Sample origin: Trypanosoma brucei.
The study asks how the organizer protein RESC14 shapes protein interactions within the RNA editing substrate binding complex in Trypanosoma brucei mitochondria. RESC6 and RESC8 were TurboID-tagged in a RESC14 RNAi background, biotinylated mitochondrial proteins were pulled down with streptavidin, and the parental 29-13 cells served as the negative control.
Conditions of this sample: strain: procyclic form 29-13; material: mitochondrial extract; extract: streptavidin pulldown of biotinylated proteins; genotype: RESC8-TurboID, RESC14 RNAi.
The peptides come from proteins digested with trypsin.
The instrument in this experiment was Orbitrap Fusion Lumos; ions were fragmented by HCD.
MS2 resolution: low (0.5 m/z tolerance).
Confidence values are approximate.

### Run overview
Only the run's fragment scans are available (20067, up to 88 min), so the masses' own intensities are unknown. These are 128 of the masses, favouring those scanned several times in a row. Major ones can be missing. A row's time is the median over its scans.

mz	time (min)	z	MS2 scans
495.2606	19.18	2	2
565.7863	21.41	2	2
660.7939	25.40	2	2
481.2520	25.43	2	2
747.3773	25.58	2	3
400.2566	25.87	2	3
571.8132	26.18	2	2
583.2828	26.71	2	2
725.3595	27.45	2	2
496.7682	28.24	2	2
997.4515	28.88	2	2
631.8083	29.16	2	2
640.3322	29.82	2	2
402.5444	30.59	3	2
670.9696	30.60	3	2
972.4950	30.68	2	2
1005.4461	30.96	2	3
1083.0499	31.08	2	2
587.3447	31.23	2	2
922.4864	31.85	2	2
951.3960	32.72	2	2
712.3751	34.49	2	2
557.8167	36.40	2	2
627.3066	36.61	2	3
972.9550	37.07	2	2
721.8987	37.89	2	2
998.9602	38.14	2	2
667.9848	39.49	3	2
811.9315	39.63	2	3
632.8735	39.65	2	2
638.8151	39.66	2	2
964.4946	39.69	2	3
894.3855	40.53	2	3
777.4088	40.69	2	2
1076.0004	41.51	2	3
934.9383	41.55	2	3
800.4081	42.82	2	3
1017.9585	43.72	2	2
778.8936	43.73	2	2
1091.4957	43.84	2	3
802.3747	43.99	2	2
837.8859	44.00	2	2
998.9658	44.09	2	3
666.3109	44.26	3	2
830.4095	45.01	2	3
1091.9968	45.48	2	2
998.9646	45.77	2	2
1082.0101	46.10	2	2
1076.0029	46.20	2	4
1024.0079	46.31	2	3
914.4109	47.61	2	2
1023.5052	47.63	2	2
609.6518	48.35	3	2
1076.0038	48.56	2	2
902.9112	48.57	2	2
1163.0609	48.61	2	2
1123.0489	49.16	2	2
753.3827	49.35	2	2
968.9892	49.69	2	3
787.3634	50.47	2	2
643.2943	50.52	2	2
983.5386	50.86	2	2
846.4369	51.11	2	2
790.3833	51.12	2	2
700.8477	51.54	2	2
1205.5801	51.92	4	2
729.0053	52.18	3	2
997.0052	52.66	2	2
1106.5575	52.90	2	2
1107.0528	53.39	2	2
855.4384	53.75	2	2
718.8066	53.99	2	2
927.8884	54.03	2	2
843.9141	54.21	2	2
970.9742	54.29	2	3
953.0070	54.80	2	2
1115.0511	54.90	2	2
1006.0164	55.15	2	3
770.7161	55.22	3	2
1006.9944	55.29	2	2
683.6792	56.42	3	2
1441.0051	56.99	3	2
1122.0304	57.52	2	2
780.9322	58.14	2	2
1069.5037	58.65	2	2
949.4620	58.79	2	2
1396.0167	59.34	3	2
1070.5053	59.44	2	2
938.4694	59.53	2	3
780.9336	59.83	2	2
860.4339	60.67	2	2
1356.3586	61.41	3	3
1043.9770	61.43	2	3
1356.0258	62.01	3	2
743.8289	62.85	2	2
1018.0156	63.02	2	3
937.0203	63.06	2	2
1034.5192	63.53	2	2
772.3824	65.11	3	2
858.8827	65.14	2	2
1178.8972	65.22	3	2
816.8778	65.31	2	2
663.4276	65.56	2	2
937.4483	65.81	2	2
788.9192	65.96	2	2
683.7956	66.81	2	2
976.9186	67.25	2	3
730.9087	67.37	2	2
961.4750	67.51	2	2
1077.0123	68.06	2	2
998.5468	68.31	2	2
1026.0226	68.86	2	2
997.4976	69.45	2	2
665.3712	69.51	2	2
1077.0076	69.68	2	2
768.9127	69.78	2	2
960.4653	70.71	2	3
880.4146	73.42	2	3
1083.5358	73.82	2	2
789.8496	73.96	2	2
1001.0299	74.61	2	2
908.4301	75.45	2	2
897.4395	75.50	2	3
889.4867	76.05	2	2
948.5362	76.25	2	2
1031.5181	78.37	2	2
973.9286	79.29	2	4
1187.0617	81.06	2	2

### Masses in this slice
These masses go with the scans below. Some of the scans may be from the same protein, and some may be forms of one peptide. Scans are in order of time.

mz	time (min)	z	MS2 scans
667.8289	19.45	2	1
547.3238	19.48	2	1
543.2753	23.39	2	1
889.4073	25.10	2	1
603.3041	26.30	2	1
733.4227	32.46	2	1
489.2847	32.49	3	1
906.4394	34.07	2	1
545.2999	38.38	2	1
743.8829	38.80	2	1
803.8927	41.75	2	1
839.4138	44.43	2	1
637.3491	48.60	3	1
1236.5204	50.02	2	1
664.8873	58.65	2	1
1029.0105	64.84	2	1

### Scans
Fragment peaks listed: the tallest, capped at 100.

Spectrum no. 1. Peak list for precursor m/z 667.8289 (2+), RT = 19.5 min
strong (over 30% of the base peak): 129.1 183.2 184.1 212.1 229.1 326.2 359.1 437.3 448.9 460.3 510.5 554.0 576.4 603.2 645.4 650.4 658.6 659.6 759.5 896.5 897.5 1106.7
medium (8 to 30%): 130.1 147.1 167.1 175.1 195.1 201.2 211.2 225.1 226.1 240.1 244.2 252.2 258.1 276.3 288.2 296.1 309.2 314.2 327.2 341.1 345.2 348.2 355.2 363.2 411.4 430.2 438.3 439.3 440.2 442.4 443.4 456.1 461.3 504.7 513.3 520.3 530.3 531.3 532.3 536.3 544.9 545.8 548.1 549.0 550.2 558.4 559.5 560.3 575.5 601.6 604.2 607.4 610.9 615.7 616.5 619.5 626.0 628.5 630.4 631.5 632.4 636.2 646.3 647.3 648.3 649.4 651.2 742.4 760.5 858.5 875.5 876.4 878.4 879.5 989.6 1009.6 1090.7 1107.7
Matched peaks:
- y1 +K, 147.1
- y2 +E, 276.3
- y3 +S, 363.2
- y4 +P, 460.3
- y5 +A, 531.3
- y6 +N, 645.4
- y7 +N, 759.5
- y8 +H, 896.5
- y8^2, 448.9
- y9 +I, 1009.6
- y10 +P, 1106.7
- y10^2, 554.0
- y11^2 +N, 610.9
- b2 +NN, 229.1
- b3 +P, 326.2
- b4 +I, 439.3
- b5 +H, 576.4
- b8 +NNA, 875.5
- y1-H2O, 129.1
- y3-H2O, 345.2
- y5-H2O, 513.3
- y8-H2O, 878.4
- b2-H2O, 211.2
- b2-NH3, 212.1
- b3-NH3, 309.2
- b5-H2O, 558.4
- a2, 201.2
- a4, 411.4
- parent-H2O^2, 658.6
- y4 iso1, 461.3
- y6 iso1, 646.3
- y7 iso1, 760.5
- b8 iso1, 876.4
- y8 iso1, 897.5
- y10 iso1, 1107.7
Putative IDs: {"NNPIHNNAPSEK": "99%"}
From: Dynein axonemal light chain 1 (Tb11.02.3390, Q385K0)

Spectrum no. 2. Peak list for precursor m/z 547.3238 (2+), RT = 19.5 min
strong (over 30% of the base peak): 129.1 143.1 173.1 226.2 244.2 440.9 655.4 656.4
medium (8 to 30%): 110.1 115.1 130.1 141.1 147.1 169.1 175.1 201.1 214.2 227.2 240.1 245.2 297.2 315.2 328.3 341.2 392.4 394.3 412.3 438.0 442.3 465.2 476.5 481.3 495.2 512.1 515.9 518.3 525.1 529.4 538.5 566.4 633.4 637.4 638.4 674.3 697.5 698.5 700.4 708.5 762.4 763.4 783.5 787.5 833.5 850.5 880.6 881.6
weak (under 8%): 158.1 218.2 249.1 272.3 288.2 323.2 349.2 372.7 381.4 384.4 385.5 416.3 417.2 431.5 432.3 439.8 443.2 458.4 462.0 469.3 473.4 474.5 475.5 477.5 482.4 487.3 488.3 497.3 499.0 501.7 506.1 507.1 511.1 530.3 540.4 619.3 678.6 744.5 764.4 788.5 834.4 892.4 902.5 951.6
Matched peaks:
- y1 +K, 147.1
- y2 +P, 244.2
- y3 +A, 315.2
- y4 +T, 416.3
- y5 +A, 487.3
- y7 +PA, 655.4
- y7^2, 328.3
- y8 +K, 783.5
- y8^2, 392.4
- y9 +P, 880.6
- y9^2, 440.9
- y10 +A, 951.6
- y10^2, 476.5
- b2 +AA, 143.1
- b3 +A, 214.2
- b8, 678.6
- b10 +TA, 850.5
- y1-H2O, 129.1
- y2-H2O, 226.2
- y3-H2O, 297.2
- y5-H2O, 469.3
- y6-H2O, 540.4
- y7-H2O, 637.4
- b6-H2O, 518.3
- b9-NH3, 762.4
- b10-NH3, 833.5
- a2, 115.1
- parent-H2O^2, 538.5
- y7 iso1, 656.4
- b9-NH3 iso1, 763.4
- b10-NH3 iso1, 834.4
- y9 iso1, 881.6
Putative IDs: {"AAAPKPAATAPK": "99%"}
From: RNA-binding protein (Tb11.01.5590, Q382D5)

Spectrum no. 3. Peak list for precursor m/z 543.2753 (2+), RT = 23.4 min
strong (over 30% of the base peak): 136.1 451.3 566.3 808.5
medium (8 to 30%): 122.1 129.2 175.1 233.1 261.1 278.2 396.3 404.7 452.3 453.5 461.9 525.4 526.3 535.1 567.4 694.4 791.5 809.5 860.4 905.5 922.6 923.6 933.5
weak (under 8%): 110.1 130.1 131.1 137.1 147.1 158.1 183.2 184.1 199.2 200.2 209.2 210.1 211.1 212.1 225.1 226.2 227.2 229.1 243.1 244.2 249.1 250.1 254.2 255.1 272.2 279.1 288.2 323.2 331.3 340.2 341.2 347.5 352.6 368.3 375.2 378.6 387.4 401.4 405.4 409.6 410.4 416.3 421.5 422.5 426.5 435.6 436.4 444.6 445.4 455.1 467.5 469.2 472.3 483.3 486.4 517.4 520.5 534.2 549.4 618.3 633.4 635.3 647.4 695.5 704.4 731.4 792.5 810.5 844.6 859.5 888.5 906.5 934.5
Matched peaks:
- y1 +R, 175.1
- y2 +I, 288.2
- y3 +Y, 451.3
- y4 +D, 566.3
- y5 +K, 694.4
- y6 +N, 808.5
- y6^2, 404.7
- y7 +N, 922.6
- y7^2, 461.9
- b2 +YN, 278.2
- b5 +NKD, 635.3
- y1-NH3, 158.1
- y4-NH3, 549.4
- y6-NH3, 791.5
- y7-NH3, 905.5
- b2-NH3, 261.1
- b3-NH3, 375.2
- b5-NH3, 618.3
- a2, 250.1
- y3 iso1, 452.3
- y4 iso1, 567.4
- y5 iso1, 695.5
- y6-NH3 iso1, 792.5
- y6 iso1, 809.5
- y7-NH3 iso1, 906.5
- y7 iso1, 923.6
Putative IDs: {"YNNKDYIR": "99%"}
From: Paraflagellar rod component (Tb08.29O9.260, Q580G8)

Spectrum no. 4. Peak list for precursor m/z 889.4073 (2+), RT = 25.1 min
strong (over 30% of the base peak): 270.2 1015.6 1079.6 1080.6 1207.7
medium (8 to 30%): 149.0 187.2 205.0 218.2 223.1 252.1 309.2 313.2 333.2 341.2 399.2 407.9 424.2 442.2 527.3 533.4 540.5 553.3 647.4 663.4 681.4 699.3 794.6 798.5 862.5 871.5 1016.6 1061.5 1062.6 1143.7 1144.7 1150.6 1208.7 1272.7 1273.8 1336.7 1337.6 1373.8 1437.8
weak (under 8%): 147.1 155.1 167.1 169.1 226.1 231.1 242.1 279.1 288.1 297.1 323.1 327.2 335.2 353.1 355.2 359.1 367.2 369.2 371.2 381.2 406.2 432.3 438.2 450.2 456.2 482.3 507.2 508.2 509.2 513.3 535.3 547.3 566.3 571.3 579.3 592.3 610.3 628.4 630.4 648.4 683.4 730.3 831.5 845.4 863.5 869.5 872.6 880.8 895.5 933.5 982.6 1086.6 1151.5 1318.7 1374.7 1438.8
Matched peaks:
- y1 +K, 147.1
- y2 +A, 218.2
- y3 +D, 333.2
- y4 +V, 432.3
- y5 +T, 533.4
- y6 +N, 647.4
- y8 +TM(ox), 895.5
- y9 +S, 982.6
- y10 +P, 1079.6
- y10^2, 540.5
- y11 +A, 1150.6
- y12 +G, 1207.7
- y13 +E, 1336.7
- y14 +T, 1437.8
- b3 +DGP, 270.2
- b4 +A, 341.2
- b5 +T, 442.2
- b6 +E, 571.3
- b7 +G, 628.4
- b8 +A, 699.3
- y6-NH3, 630.4
- y10-H2O, 1061.5
- b2-H2O, 155.1
- b3-H2O, 252.1
- b4-H2O, 323.1
- b5-H2O, 424.2
- b6-H2O, 553.3
- b7-H2O, 610.3
- b8-H2O, 681.4
- a3, 242.1
- a4, 313.2
- y16-H2O^2 or y7, 794.6
- y10 iso1, 1080.6
- y11 iso1, 1151.5
- y12 iso1, 1208.7
- y13 iso1, 1337.6
- y14 iso1, 1438.8
Putative IDs: {"DGPATEGAPSTM(ox)NTVDAK": "99%"}
From: Paraflagellar rod component (Tb08.29O9.260, Q580G8)

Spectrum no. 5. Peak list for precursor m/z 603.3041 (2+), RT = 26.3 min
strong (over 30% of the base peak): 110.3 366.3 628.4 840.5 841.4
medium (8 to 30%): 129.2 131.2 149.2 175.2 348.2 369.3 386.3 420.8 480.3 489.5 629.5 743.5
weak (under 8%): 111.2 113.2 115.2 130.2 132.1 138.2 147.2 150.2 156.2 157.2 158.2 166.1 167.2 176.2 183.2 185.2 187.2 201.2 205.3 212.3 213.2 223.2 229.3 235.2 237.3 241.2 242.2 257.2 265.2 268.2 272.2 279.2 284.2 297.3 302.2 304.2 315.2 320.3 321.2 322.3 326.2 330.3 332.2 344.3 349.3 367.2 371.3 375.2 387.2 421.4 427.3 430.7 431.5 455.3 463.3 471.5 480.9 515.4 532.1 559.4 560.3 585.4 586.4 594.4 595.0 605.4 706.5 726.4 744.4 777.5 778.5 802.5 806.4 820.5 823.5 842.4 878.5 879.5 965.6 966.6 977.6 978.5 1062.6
Matched peaks:
- y1 +R, 175.2
- y3 +PN, 386.3
- y4 +E, 515.4
- y5 +L, 628.4
- y6 +D, 743.5
- y7 +P, 840.5
- y7^2, 420.8
- y8 +H, 977.6
- y8^2, 489.5
- b2 +EV, 229.3
- b3 +H, 366.3
- b4 +P, 463.3
- y1-H2O, 157.2
- y3-NH3, 369.3
- y6-NH3, 726.4
- y7-NH3, 823.5
- y8-H2O^2, 480.3
- b3-H2O, 348.2
- b7-H2O, 802.5
- a2, 201.2
- immonium H, 110.3
- b3 iso1, 367.2
- y3 iso1, 387.2
- y5 iso1, 629.5
- y6 iso1, 744.4
- y7 iso1, 841.4
- y8 iso1, 978.5
Putative IDs: {"EVHPDLEPNR": "99%"}
From: Chaperone protein DNAJ, putative (Tb07.15M23.340, Q57Y63)

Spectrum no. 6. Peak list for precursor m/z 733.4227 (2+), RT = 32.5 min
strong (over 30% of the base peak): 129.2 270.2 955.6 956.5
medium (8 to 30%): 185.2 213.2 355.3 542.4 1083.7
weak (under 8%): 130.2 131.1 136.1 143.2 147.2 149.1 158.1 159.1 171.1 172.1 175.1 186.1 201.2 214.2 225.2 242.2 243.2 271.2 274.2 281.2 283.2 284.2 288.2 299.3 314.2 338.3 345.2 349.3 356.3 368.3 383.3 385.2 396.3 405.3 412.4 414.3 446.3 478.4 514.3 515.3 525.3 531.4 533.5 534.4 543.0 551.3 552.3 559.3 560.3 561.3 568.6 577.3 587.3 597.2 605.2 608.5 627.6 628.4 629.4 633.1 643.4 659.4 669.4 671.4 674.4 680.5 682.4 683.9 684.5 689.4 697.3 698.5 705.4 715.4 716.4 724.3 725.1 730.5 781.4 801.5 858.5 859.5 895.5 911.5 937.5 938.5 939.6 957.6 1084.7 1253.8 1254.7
Matched peaks:
- y1 +R, 175.1
- y4 +HMV, 542.4
- y6 +ST, 730.5
- y8 +GA, 858.5
- y9 +P, 955.6
- y9^2, 478.4
- y10 +K, 1083.7
- y12 +GL, 1253.8
- y12^2, 627.6
- y13^2 +L, 683.9
- b2 +VL, 213.2
- b3 +G, 270.2
- b4 +L, 383.3
- y9-H2O, 937.5
- y9-NH3, 938.5
- a2, 185.2
- a3, 242.2
- a4, 355.3
- y8 iso1, 859.5
- y9-NH3 iso1, 939.6
- y9 iso1, 956.5
- y10 iso1, 1084.7
- y12 iso1, 1254.7
Putative IDs: {"VLGLKPGASTHMVR": "99%"}
From: Chaperone protein DNAJ, putative (Tb07.15M23.340, Q57Y63)

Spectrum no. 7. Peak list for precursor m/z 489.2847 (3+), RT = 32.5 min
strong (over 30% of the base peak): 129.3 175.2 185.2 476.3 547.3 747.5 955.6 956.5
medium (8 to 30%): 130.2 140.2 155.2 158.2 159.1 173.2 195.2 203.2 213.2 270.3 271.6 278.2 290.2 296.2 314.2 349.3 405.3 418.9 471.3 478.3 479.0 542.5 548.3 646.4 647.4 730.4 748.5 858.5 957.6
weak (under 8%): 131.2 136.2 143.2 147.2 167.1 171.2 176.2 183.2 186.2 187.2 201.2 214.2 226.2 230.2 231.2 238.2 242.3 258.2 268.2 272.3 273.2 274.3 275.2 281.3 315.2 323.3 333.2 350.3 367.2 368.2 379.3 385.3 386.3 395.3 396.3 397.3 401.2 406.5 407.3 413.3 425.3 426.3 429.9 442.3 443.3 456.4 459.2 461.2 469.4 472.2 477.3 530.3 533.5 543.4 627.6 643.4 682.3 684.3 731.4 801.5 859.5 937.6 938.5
The same neutral mass as scan 6, at another charge and at about the same time. Recurring here: scan 6's b2, b3, y1, y6, y8, y9, y9^2 and y12^2.
Matched peaks:
- y1 +R, 175.2
- y3 +MV, 405.3
- y3^2, 203.2
- y5 +TH, 643.4
- y6 +S, 730.4
- y7 +A, 801.5
- y8 +G, 858.5
- y8^2, 429.9
- y9 +P, 955.6
- y9^2, 478.3
- y12^2 +GLK, 627.6
- y12^3, 418.9
- b2 +VL, 213.2
- b3 +G, 270.3
- b13^2, 646.4
- y1-NH3, 158.2
- b2-H2O, 195.2
- a2, 185.2
- a3, 242.3
- y10^2 or y4, 542.5
- y6 iso1, 731.4
- y8 iso1, 859.5
- y9 iso1, 956.5
Putative IDs: {"VLGLKPGASTHMVR": "99%"}
From: Chaperone protein DNAJ, putative (Tb07.15M23.340, Q57Y63)

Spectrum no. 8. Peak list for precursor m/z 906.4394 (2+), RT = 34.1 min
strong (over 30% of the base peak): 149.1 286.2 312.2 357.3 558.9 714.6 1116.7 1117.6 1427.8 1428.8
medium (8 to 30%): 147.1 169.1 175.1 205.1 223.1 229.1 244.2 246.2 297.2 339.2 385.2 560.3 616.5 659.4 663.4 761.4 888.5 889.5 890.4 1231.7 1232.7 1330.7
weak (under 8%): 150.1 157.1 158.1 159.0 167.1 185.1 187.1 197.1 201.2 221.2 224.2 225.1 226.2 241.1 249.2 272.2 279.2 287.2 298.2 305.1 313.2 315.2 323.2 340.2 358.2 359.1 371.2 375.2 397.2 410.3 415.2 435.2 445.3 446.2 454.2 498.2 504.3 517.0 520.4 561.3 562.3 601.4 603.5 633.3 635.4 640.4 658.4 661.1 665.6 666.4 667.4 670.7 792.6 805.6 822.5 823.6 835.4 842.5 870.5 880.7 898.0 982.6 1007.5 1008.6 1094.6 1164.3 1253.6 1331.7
Matched peaks:
- y1 +R, 175.1
- y3 +AE, 375.2
- y4 +E, 504.3
- y5 +E, 633.3
- y6 +K, 761.4
- y7 +E, 890.4
- y9 +PE, 1116.7
- y9^2, 558.9
- y10 +D, 1231.7
- y10^2, 616.5
- y11 +V, 1330.7
- y12 +P, 1427.8
- y12^2, 714.6
- b2 +LD, 229.1
- b3 +G, 286.2
- b4 +V, 385.2
- y1-H2O, 157.1
- a2, 201.2
- a4 or y3-H2O, 357.3
- y9 iso1, 1117.6
- y10 iso1, 1232.7
- y11 iso1, 1331.7
- y12 iso1, 1428.8
Putative IDs: {"LDGVPVDPEEKEEAER": "99%"}
From: Dynein axonemal light chain 1 (Tb11.02.3390, Q385K0)

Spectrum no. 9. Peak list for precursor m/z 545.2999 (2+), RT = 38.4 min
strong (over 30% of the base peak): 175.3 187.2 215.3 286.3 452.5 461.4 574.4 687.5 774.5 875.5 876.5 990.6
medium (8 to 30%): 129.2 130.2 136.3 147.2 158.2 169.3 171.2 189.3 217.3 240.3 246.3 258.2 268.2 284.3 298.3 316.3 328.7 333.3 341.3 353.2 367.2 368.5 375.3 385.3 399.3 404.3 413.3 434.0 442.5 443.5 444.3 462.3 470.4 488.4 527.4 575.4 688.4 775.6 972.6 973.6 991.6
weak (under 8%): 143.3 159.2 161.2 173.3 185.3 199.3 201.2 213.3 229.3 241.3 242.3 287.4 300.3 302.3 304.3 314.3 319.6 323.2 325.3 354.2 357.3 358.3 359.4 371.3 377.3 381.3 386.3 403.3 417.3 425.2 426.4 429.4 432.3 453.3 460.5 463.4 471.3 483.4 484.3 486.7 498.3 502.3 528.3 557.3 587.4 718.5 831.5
Matched peaks:
- y1 +R, 175.3
- y2 +A, 246.3
- y3 +S, 333.3
- y4 +Q, 461.4
- y5 +L, 574.4
- y6 +L, 687.5
- y7 +S, 774.5
- y8 +T, 875.5
- y9 +D, 990.6
- b2 +VD, 215.3
- b3 +T, 316.3
- b4 +S, 403.3
- y1-NH3, 158.2
- y2-NH3, 229.3
- y9-H2O, 972.6
- b3-H2O, 298.3
- b4-H2O, 385.3
- b5-H2O, 498.3
- a2, 187.2
- a4, 375.3
- a5, 488.4
- y4 iso1, 462.3
- y5 iso1, 575.4
- y6 iso1, 688.4
- y7 iso1, 775.6
- y8 iso1, 876.5
- y9 iso1, 991.6
Putative IDs: {"VDTSLLQSAR": "99%"}
From: Paraflagellar rod component (Tb08.29O9.260, Q580G8)

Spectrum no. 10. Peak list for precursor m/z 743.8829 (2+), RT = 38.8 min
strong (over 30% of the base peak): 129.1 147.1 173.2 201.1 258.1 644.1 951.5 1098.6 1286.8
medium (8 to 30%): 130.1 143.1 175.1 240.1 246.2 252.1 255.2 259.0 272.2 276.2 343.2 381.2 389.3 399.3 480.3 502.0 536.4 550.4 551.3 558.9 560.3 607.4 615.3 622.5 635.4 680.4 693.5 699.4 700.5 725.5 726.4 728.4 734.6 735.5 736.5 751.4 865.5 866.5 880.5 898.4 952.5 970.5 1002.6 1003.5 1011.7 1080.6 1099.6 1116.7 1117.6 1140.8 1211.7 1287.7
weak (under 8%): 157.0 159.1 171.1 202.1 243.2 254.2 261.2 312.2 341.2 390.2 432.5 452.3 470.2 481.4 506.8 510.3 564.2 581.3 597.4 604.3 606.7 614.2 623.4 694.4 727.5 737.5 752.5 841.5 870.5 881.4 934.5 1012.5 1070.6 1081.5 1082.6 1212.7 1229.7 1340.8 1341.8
Matched peaks:
- y1 +K, 147.1
- y2 +E, 276.2
- y3 +L, 389.3
- y4 +F, 536.4
- y5 +A, 607.4
- y6 +E, 736.5
- y7 +E, 865.5
- y8 +H, 1002.6
- y8^2, 502.0
- y9 +N, 1116.7
- y9^2, 558.9
- y10 +I, 1229.7
- y10^2, 615.3
- y11 +G, 1286.8
- y11^2, 644.1
- y12^2 +V, 693.5
- b2 +TV, 201.1
- b3 +G, 258.1
- b6 +INH, 622.5
- b7 +E, 751.4
- b8 +E, 880.5
- b9 +A, 951.5
- b10 +F, 1098.6
- b11 +L, 1211.7
- b12 +E, 1340.8
- y1-H2O, 129.1
- b3-H2O, 240.1
- b6-H2O, 604.3
- b9-NH3, 934.5
- b10-H2O, 1080.6
- a2, 173.2
- a4, 343.2
- a10, 1070.6
- y3 iso1, 390.2
- b6 iso1, 623.4
- y6 iso1, 737.5
- b7 iso1, 752.5
- y7 iso1, 866.5
- b8 iso1, 881.4
- b9 iso1, 952.5
- y8 iso1, 1003.5
- b10 iso1, 1099.6
- y9 iso1, 1117.6
- y11 iso1, 1287.7
Putative IDs: {"TVGINHEEAFLEK": "99%"}
From: Paraflagellar rod component (Tb08.29O9.260, Q580G8)

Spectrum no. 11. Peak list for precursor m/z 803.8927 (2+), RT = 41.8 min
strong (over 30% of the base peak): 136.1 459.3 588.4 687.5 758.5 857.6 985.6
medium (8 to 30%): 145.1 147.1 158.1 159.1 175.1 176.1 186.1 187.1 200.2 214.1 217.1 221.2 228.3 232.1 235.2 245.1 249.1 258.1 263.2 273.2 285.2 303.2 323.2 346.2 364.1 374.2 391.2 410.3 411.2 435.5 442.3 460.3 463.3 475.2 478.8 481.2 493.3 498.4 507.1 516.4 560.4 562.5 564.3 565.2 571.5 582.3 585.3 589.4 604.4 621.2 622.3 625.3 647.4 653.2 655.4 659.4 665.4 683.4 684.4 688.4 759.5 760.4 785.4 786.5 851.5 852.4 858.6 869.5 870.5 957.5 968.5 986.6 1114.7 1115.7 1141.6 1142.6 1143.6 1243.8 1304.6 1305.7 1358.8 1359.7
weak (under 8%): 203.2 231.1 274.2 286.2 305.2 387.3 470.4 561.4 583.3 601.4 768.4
Matched peaks:
- y1 +R, 175.1
- y2 +G, 232.1
- y3 +A, 303.2
- y5 +GV, 459.3
- y6 +E, 588.4
- y7 +V, 687.5
- y8 +A, 758.5
- y9 +V, 857.6
- y10 +Q, 985.6
- y11 +E, 1114.7
- y12 +E, 1243.8
- y13 +D, 1358.8
- b2 +FT, 249.1
- b3 +D, 364.1
- b4 +E, 493.3
- b5 +E, 622.3
- b12, 1304.6
- y3-H2O, 285.2
- y5-NH3, 442.3
- y10-NH3, 968.5
- b2-H2O, 231.1
- b3-H2O, 346.2
- b4-H2O, 475.2
- b5-H2O, 604.4
- a2, 221.2
- y5 iso1, 460.3
- y6 iso1, 589.4
- y7 iso1, 688.4
- y8 iso1, 759.5
- y9 iso1, 858.6
- y10 iso1, 986.6
- y11 iso1, 1115.7
- b12 iso1, 1305.7
- y13 iso1, 1359.7
Putative IDs: {"FTDEEQVAVEGVAGR": "99%"}
From: Paraflagellar rod component (Tb08.29O9.260, Q580G8)

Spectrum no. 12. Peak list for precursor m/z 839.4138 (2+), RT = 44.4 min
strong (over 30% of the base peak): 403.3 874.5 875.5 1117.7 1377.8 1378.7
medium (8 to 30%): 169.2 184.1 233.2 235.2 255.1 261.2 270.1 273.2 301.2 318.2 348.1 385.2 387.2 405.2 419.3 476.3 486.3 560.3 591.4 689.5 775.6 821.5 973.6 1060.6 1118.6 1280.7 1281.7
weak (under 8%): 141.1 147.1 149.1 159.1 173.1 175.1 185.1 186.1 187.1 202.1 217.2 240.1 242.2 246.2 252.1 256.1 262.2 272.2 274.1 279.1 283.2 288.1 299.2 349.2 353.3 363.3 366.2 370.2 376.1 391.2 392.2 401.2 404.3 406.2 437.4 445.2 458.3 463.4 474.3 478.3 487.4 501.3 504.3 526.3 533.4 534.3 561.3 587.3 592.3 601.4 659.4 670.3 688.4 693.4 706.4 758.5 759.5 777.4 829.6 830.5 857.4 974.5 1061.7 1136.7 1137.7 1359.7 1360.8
Matched peaks:
- y1 +R, 175.1
- y4 +ESS, 478.3
- y5 +I, 591.4
- y6 +D, 706.4
- y7 +A, 777.4
- y8 +P, 874.5
- y9 +V, 973.6
- y10 +S, 1060.6
- y11 +G, 1117.7
- y12 +Y, 1280.7
- y13 +P, 1377.8
- y13^2, 689.5
- b3 +GSG, 202.1
- b4 +V, 301.2
- b6 +PY, 561.3
- y8-NH3, 857.4
- y13-H2O, 1359.7
- b3-H2O, 184.1
- b4-H2O, 283.2
- a4, 273.2
- a5, 370.2
- a6, 533.4
- y5 iso1, 592.3
- y8 iso1, 875.5
- y9 iso1, 974.5
- y10 iso1, 1061.7
- y11 iso1, 1118.6
- y12 iso1, 1281.7
- y13 iso1, 1378.7
Putative IDs: {"GSGVPYGSVPADIESSR": "99%"}
From: Chaperone protein DNAJ, putative (Tb07.15M23.340, Q57Y63)

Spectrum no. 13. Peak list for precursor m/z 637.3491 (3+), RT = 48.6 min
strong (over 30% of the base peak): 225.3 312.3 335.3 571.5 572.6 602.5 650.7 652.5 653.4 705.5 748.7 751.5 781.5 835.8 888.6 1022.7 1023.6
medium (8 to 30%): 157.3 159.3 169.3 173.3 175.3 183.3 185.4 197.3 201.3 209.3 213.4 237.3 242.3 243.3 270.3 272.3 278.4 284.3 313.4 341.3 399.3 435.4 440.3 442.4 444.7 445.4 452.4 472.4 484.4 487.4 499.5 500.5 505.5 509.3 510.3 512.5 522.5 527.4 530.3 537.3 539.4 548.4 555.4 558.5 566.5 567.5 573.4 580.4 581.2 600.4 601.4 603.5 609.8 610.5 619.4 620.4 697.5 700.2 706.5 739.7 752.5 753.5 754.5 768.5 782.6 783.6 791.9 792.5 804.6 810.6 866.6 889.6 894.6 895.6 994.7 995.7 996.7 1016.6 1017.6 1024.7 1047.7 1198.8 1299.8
Matched peaks:
- y1 +R, 175.3
- y3 +YN, 452.4
- y4 +S, 539.4
- y5 +I, 652.5
- y6 +V, 751.5
- y7 +H, 888.6
- y8 +Q, 1016.6
- b4, 442.4
- b5 +E, 571.5
- b7 +PI, 781.5
- b8 +L, 894.6
- b9 +Q, 1022.7
- b10^2 +H, 580.4
- a7, 753.5
- y5 iso1, 653.4
- y6 iso1, 752.5
- b7 iso1, 782.6
- y7 iso1, 889.6
- b8 iso1, 895.6
- y8 iso1, 1017.6
- b9 iso1, 1023.6
Putative IDs: {"RGEVEPILQHVISYNR": "99%"}
From: Paraflagellar rod component (Tb08.29O9.260, Q580G8)

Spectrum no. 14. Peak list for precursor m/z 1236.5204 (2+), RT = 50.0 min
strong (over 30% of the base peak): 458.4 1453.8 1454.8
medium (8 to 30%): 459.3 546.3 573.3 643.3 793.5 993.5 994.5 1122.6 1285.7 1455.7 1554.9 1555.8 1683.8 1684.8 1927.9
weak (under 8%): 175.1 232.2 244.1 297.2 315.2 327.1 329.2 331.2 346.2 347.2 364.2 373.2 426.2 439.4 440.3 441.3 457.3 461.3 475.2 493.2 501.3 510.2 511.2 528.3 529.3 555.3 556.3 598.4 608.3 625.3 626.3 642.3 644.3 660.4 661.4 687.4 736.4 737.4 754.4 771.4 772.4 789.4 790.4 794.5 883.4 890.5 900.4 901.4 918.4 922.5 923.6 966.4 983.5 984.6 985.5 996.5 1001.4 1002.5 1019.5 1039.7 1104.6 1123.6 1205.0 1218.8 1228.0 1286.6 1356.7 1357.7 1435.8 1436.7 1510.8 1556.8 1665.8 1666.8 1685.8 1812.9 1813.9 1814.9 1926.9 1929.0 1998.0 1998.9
Matched peaks:
- y1 +R, 175.1
- y3 +PW, 458.4
- y4 +D, 573.3
- y5 +Y, 736.4
- y6 +G, 793.5
- y7 +E, 922.5
- y8 +A, 993.5
- y9 +E, 1122.6
- y10 +Y, 1285.7
- y11 +A, 1356.7
- y12 +P, 1453.8
- y13 +T, 1554.9
- y14 +E, 1683.8
- y15 +E, 1812.9
- y16 +N, 1926.9
- y17 +A, 1998.0
- b3 +SGS, 232.2
- b4 +D, 347.2
- b5 +Q, 475.2
- b6 +A, 546.3
- b7 +N, 660.4
- b8 +E, 789.4
- b9 +E, 918.4
- b10 +T, 1019.5
- y3-H2O, 440.3
- y3-NH3, 441.3
- y4-H2O, 555.3
- y4-NH3, 556.3
- y9-H2O, 1104.6
- y12-H2O, 1435.8
- y14-H2O, 1665.8
- b4-H2O, 329.2
- b5-H2O, 457.3
- b6-H2O, 528.3
- b7-H2O, 642.3
- b7-NH3, 643.3
- b8-H2O, 771.4
- b8-NH3, 772.4
- b9-H2O, 900.4
- b9-NH3, 901.4
- b10-H2O, 1001.4
- b10-NH3, 1002.5
- a9, 890.5
- y3 iso1, 459.3
- b7-NH3 iso1, 644.3
- b8 iso1, 790.4
- y6 iso1, 794.5
- y7 iso1, 923.6
- y8 iso1, 994.5
- y9 iso1, 1123.6
- y10 iso1, 1286.6
- y11 iso1, 1357.7
- y12 iso1, 1454.8
- y13 iso1, 1555.8
- y14 iso1, 1684.8
- y15 iso1, 1813.9
- y16 iso1, 1927.9
- y17 iso1, 1998.9
Putative IDs: {"SGSDQANEETPAYEAEGYDPWR": "99%"}
From: Chaperone protein DNAJ, putative (Tb07.15M23.340, Q57Y63)

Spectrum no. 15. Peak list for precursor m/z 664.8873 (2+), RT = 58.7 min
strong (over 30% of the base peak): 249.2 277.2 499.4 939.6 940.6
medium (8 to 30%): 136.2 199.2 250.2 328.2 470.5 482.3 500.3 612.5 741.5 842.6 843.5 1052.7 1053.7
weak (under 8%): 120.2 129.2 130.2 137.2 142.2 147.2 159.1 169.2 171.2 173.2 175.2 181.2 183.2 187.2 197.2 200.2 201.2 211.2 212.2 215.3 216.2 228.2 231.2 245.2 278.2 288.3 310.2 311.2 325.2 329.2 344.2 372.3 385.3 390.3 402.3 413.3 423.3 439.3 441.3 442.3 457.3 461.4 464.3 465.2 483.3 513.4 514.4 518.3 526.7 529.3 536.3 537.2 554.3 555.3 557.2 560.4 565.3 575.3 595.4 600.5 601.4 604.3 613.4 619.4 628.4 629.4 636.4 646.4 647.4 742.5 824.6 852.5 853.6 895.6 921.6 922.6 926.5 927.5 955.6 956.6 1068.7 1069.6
Matched peaks:
- y1 +R, 175.2
- y2 +L, 288.3
- y3 +N, 402.3
- y4 +P, 499.4
- y5 +I, 612.5
- y6 +E, 741.5
- y7 +T, 842.6
- y8 +P, 939.6
- y8^2, 470.5
- y9 +L, 1052.7
- b2 +YI, 277.2
- b3 +L, 390.3
- b8, 927.5
- y3-NH3, 385.3
- y4-NH3, 482.3
- y7-H2O, 824.6
- y8-H2O, 921.6
- b3-H2O, 372.3
- a2, 249.2
- a5, 560.4
- y4-NH3 iso1, 483.3
- y4 iso1, 500.3
- y5 iso1, 613.4
- y6 iso1, 742.5
- y7 iso1, 843.5
- y8 iso1, 940.6
- y9 iso1, 1053.7
Putative IDs: {"YILPTEIPNLR": "99%"}
From: Uncharacterized 22 kDa protein in aldolase locus (P17960)

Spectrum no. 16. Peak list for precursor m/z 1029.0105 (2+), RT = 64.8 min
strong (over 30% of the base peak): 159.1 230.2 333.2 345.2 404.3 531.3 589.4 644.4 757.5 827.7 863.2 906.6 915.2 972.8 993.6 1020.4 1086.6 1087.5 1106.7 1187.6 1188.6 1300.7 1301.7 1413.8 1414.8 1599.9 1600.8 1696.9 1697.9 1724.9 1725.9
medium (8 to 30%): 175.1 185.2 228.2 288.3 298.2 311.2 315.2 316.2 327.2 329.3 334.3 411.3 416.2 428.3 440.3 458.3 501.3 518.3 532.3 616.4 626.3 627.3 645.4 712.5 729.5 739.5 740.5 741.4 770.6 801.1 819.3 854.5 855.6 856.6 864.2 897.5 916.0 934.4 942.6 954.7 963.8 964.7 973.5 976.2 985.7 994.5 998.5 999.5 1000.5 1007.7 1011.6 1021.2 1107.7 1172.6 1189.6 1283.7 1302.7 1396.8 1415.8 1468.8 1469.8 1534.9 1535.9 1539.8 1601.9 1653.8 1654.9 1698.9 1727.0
Matched peaks:
- y1 +R, 175.1
- y6, 819.3
- y7 +S, 906.6
- y8 +S, 993.6
- y9 +I, 1106.7
- y13, 1534.9
- y5-NH3, 616.4
- b8-NH3, 934.4
- a2, 185.2
- parent-H2O^2, 1020.4
- immonium W, 159.1
- y8 iso1, 994.5
- y9 iso1, 1107.7
- y13 iso1, 1535.9
Putative IDs: {"VLYM(ox)SNNLISSWTEIDR": "85%"}
From: Dynein axonemal light chain 1 (Tb11.02.3390, Q385K0)

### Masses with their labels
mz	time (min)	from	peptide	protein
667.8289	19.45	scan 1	NNPIHNNAPSEK	Dynein axonemal light chain 1 (Q385K0)
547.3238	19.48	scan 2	AAAPKPAATAPK	RNA-binding protein (Q382D5)
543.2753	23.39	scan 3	YNNKDYIR	Tb08.29O9.260
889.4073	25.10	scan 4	DGPATEGAPSTM(ox)NTVDAK	Tb08.29O9.260
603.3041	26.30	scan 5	EVHPDLEPNR	Tb07.15M23.340
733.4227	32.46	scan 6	VLGLKPGASTHMVR	Tb07.15M23.340
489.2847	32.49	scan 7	VLGLKPGASTHMVR	Tb07.15M23.340
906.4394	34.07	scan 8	LDGVPVDPEEKEEAER	Dynein axonemal light chain 1 (Q385K0)
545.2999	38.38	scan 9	VDTSLLQSAR	Tb08.29O9.260
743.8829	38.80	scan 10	TVGINHEEAFLEK	Tb08.29O9.260
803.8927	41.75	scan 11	FTDEEQVAVEGVAGR	Tb08.29O9.260
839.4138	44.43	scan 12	GSGVPYGSVPADIESSR	Tb07.15M23.340
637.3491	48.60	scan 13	RGEVEPILQHVISYNR	Tb08.29O9.260
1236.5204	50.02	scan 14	SGSDQANEETPAYEAEGYDPWR	Tb07.15M23.340
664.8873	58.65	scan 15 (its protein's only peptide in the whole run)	YILPTEIPNLR	Uncharacterized 22 kDa protein in aldolase locus (P17960) (rests on one peptide)
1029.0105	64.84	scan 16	VLYM(ox)SNNLISSWTEIDR	Dynein axonemal light chain 1 (Q385K0)

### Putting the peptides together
- Scans 1, 8 and 16: 3 peptides of Dynein axonemal light chain 1 (Tb11.02.3390, Q385K0). These scans cover residues 135-151, 166-177 and 193-208 of its 210 residues.
- Scans 3, 4, 9, 10, 11 and 13: 6 peptides of Paraflagellar rod component (Tb08.29O9.260, Q580G8). These scans cover residues 587-602, 624-651, 703-715, 719-733 and 748-755 of its 778 residues.
- Scans 5, 6, 7, 12 and 14: 4 peptides of Chaperone protein DNAJ, putative (Tb07.15M23.340, Q57Y63). These scans cover residues 25-41, 59-94 and 103-112 of its 257 residues.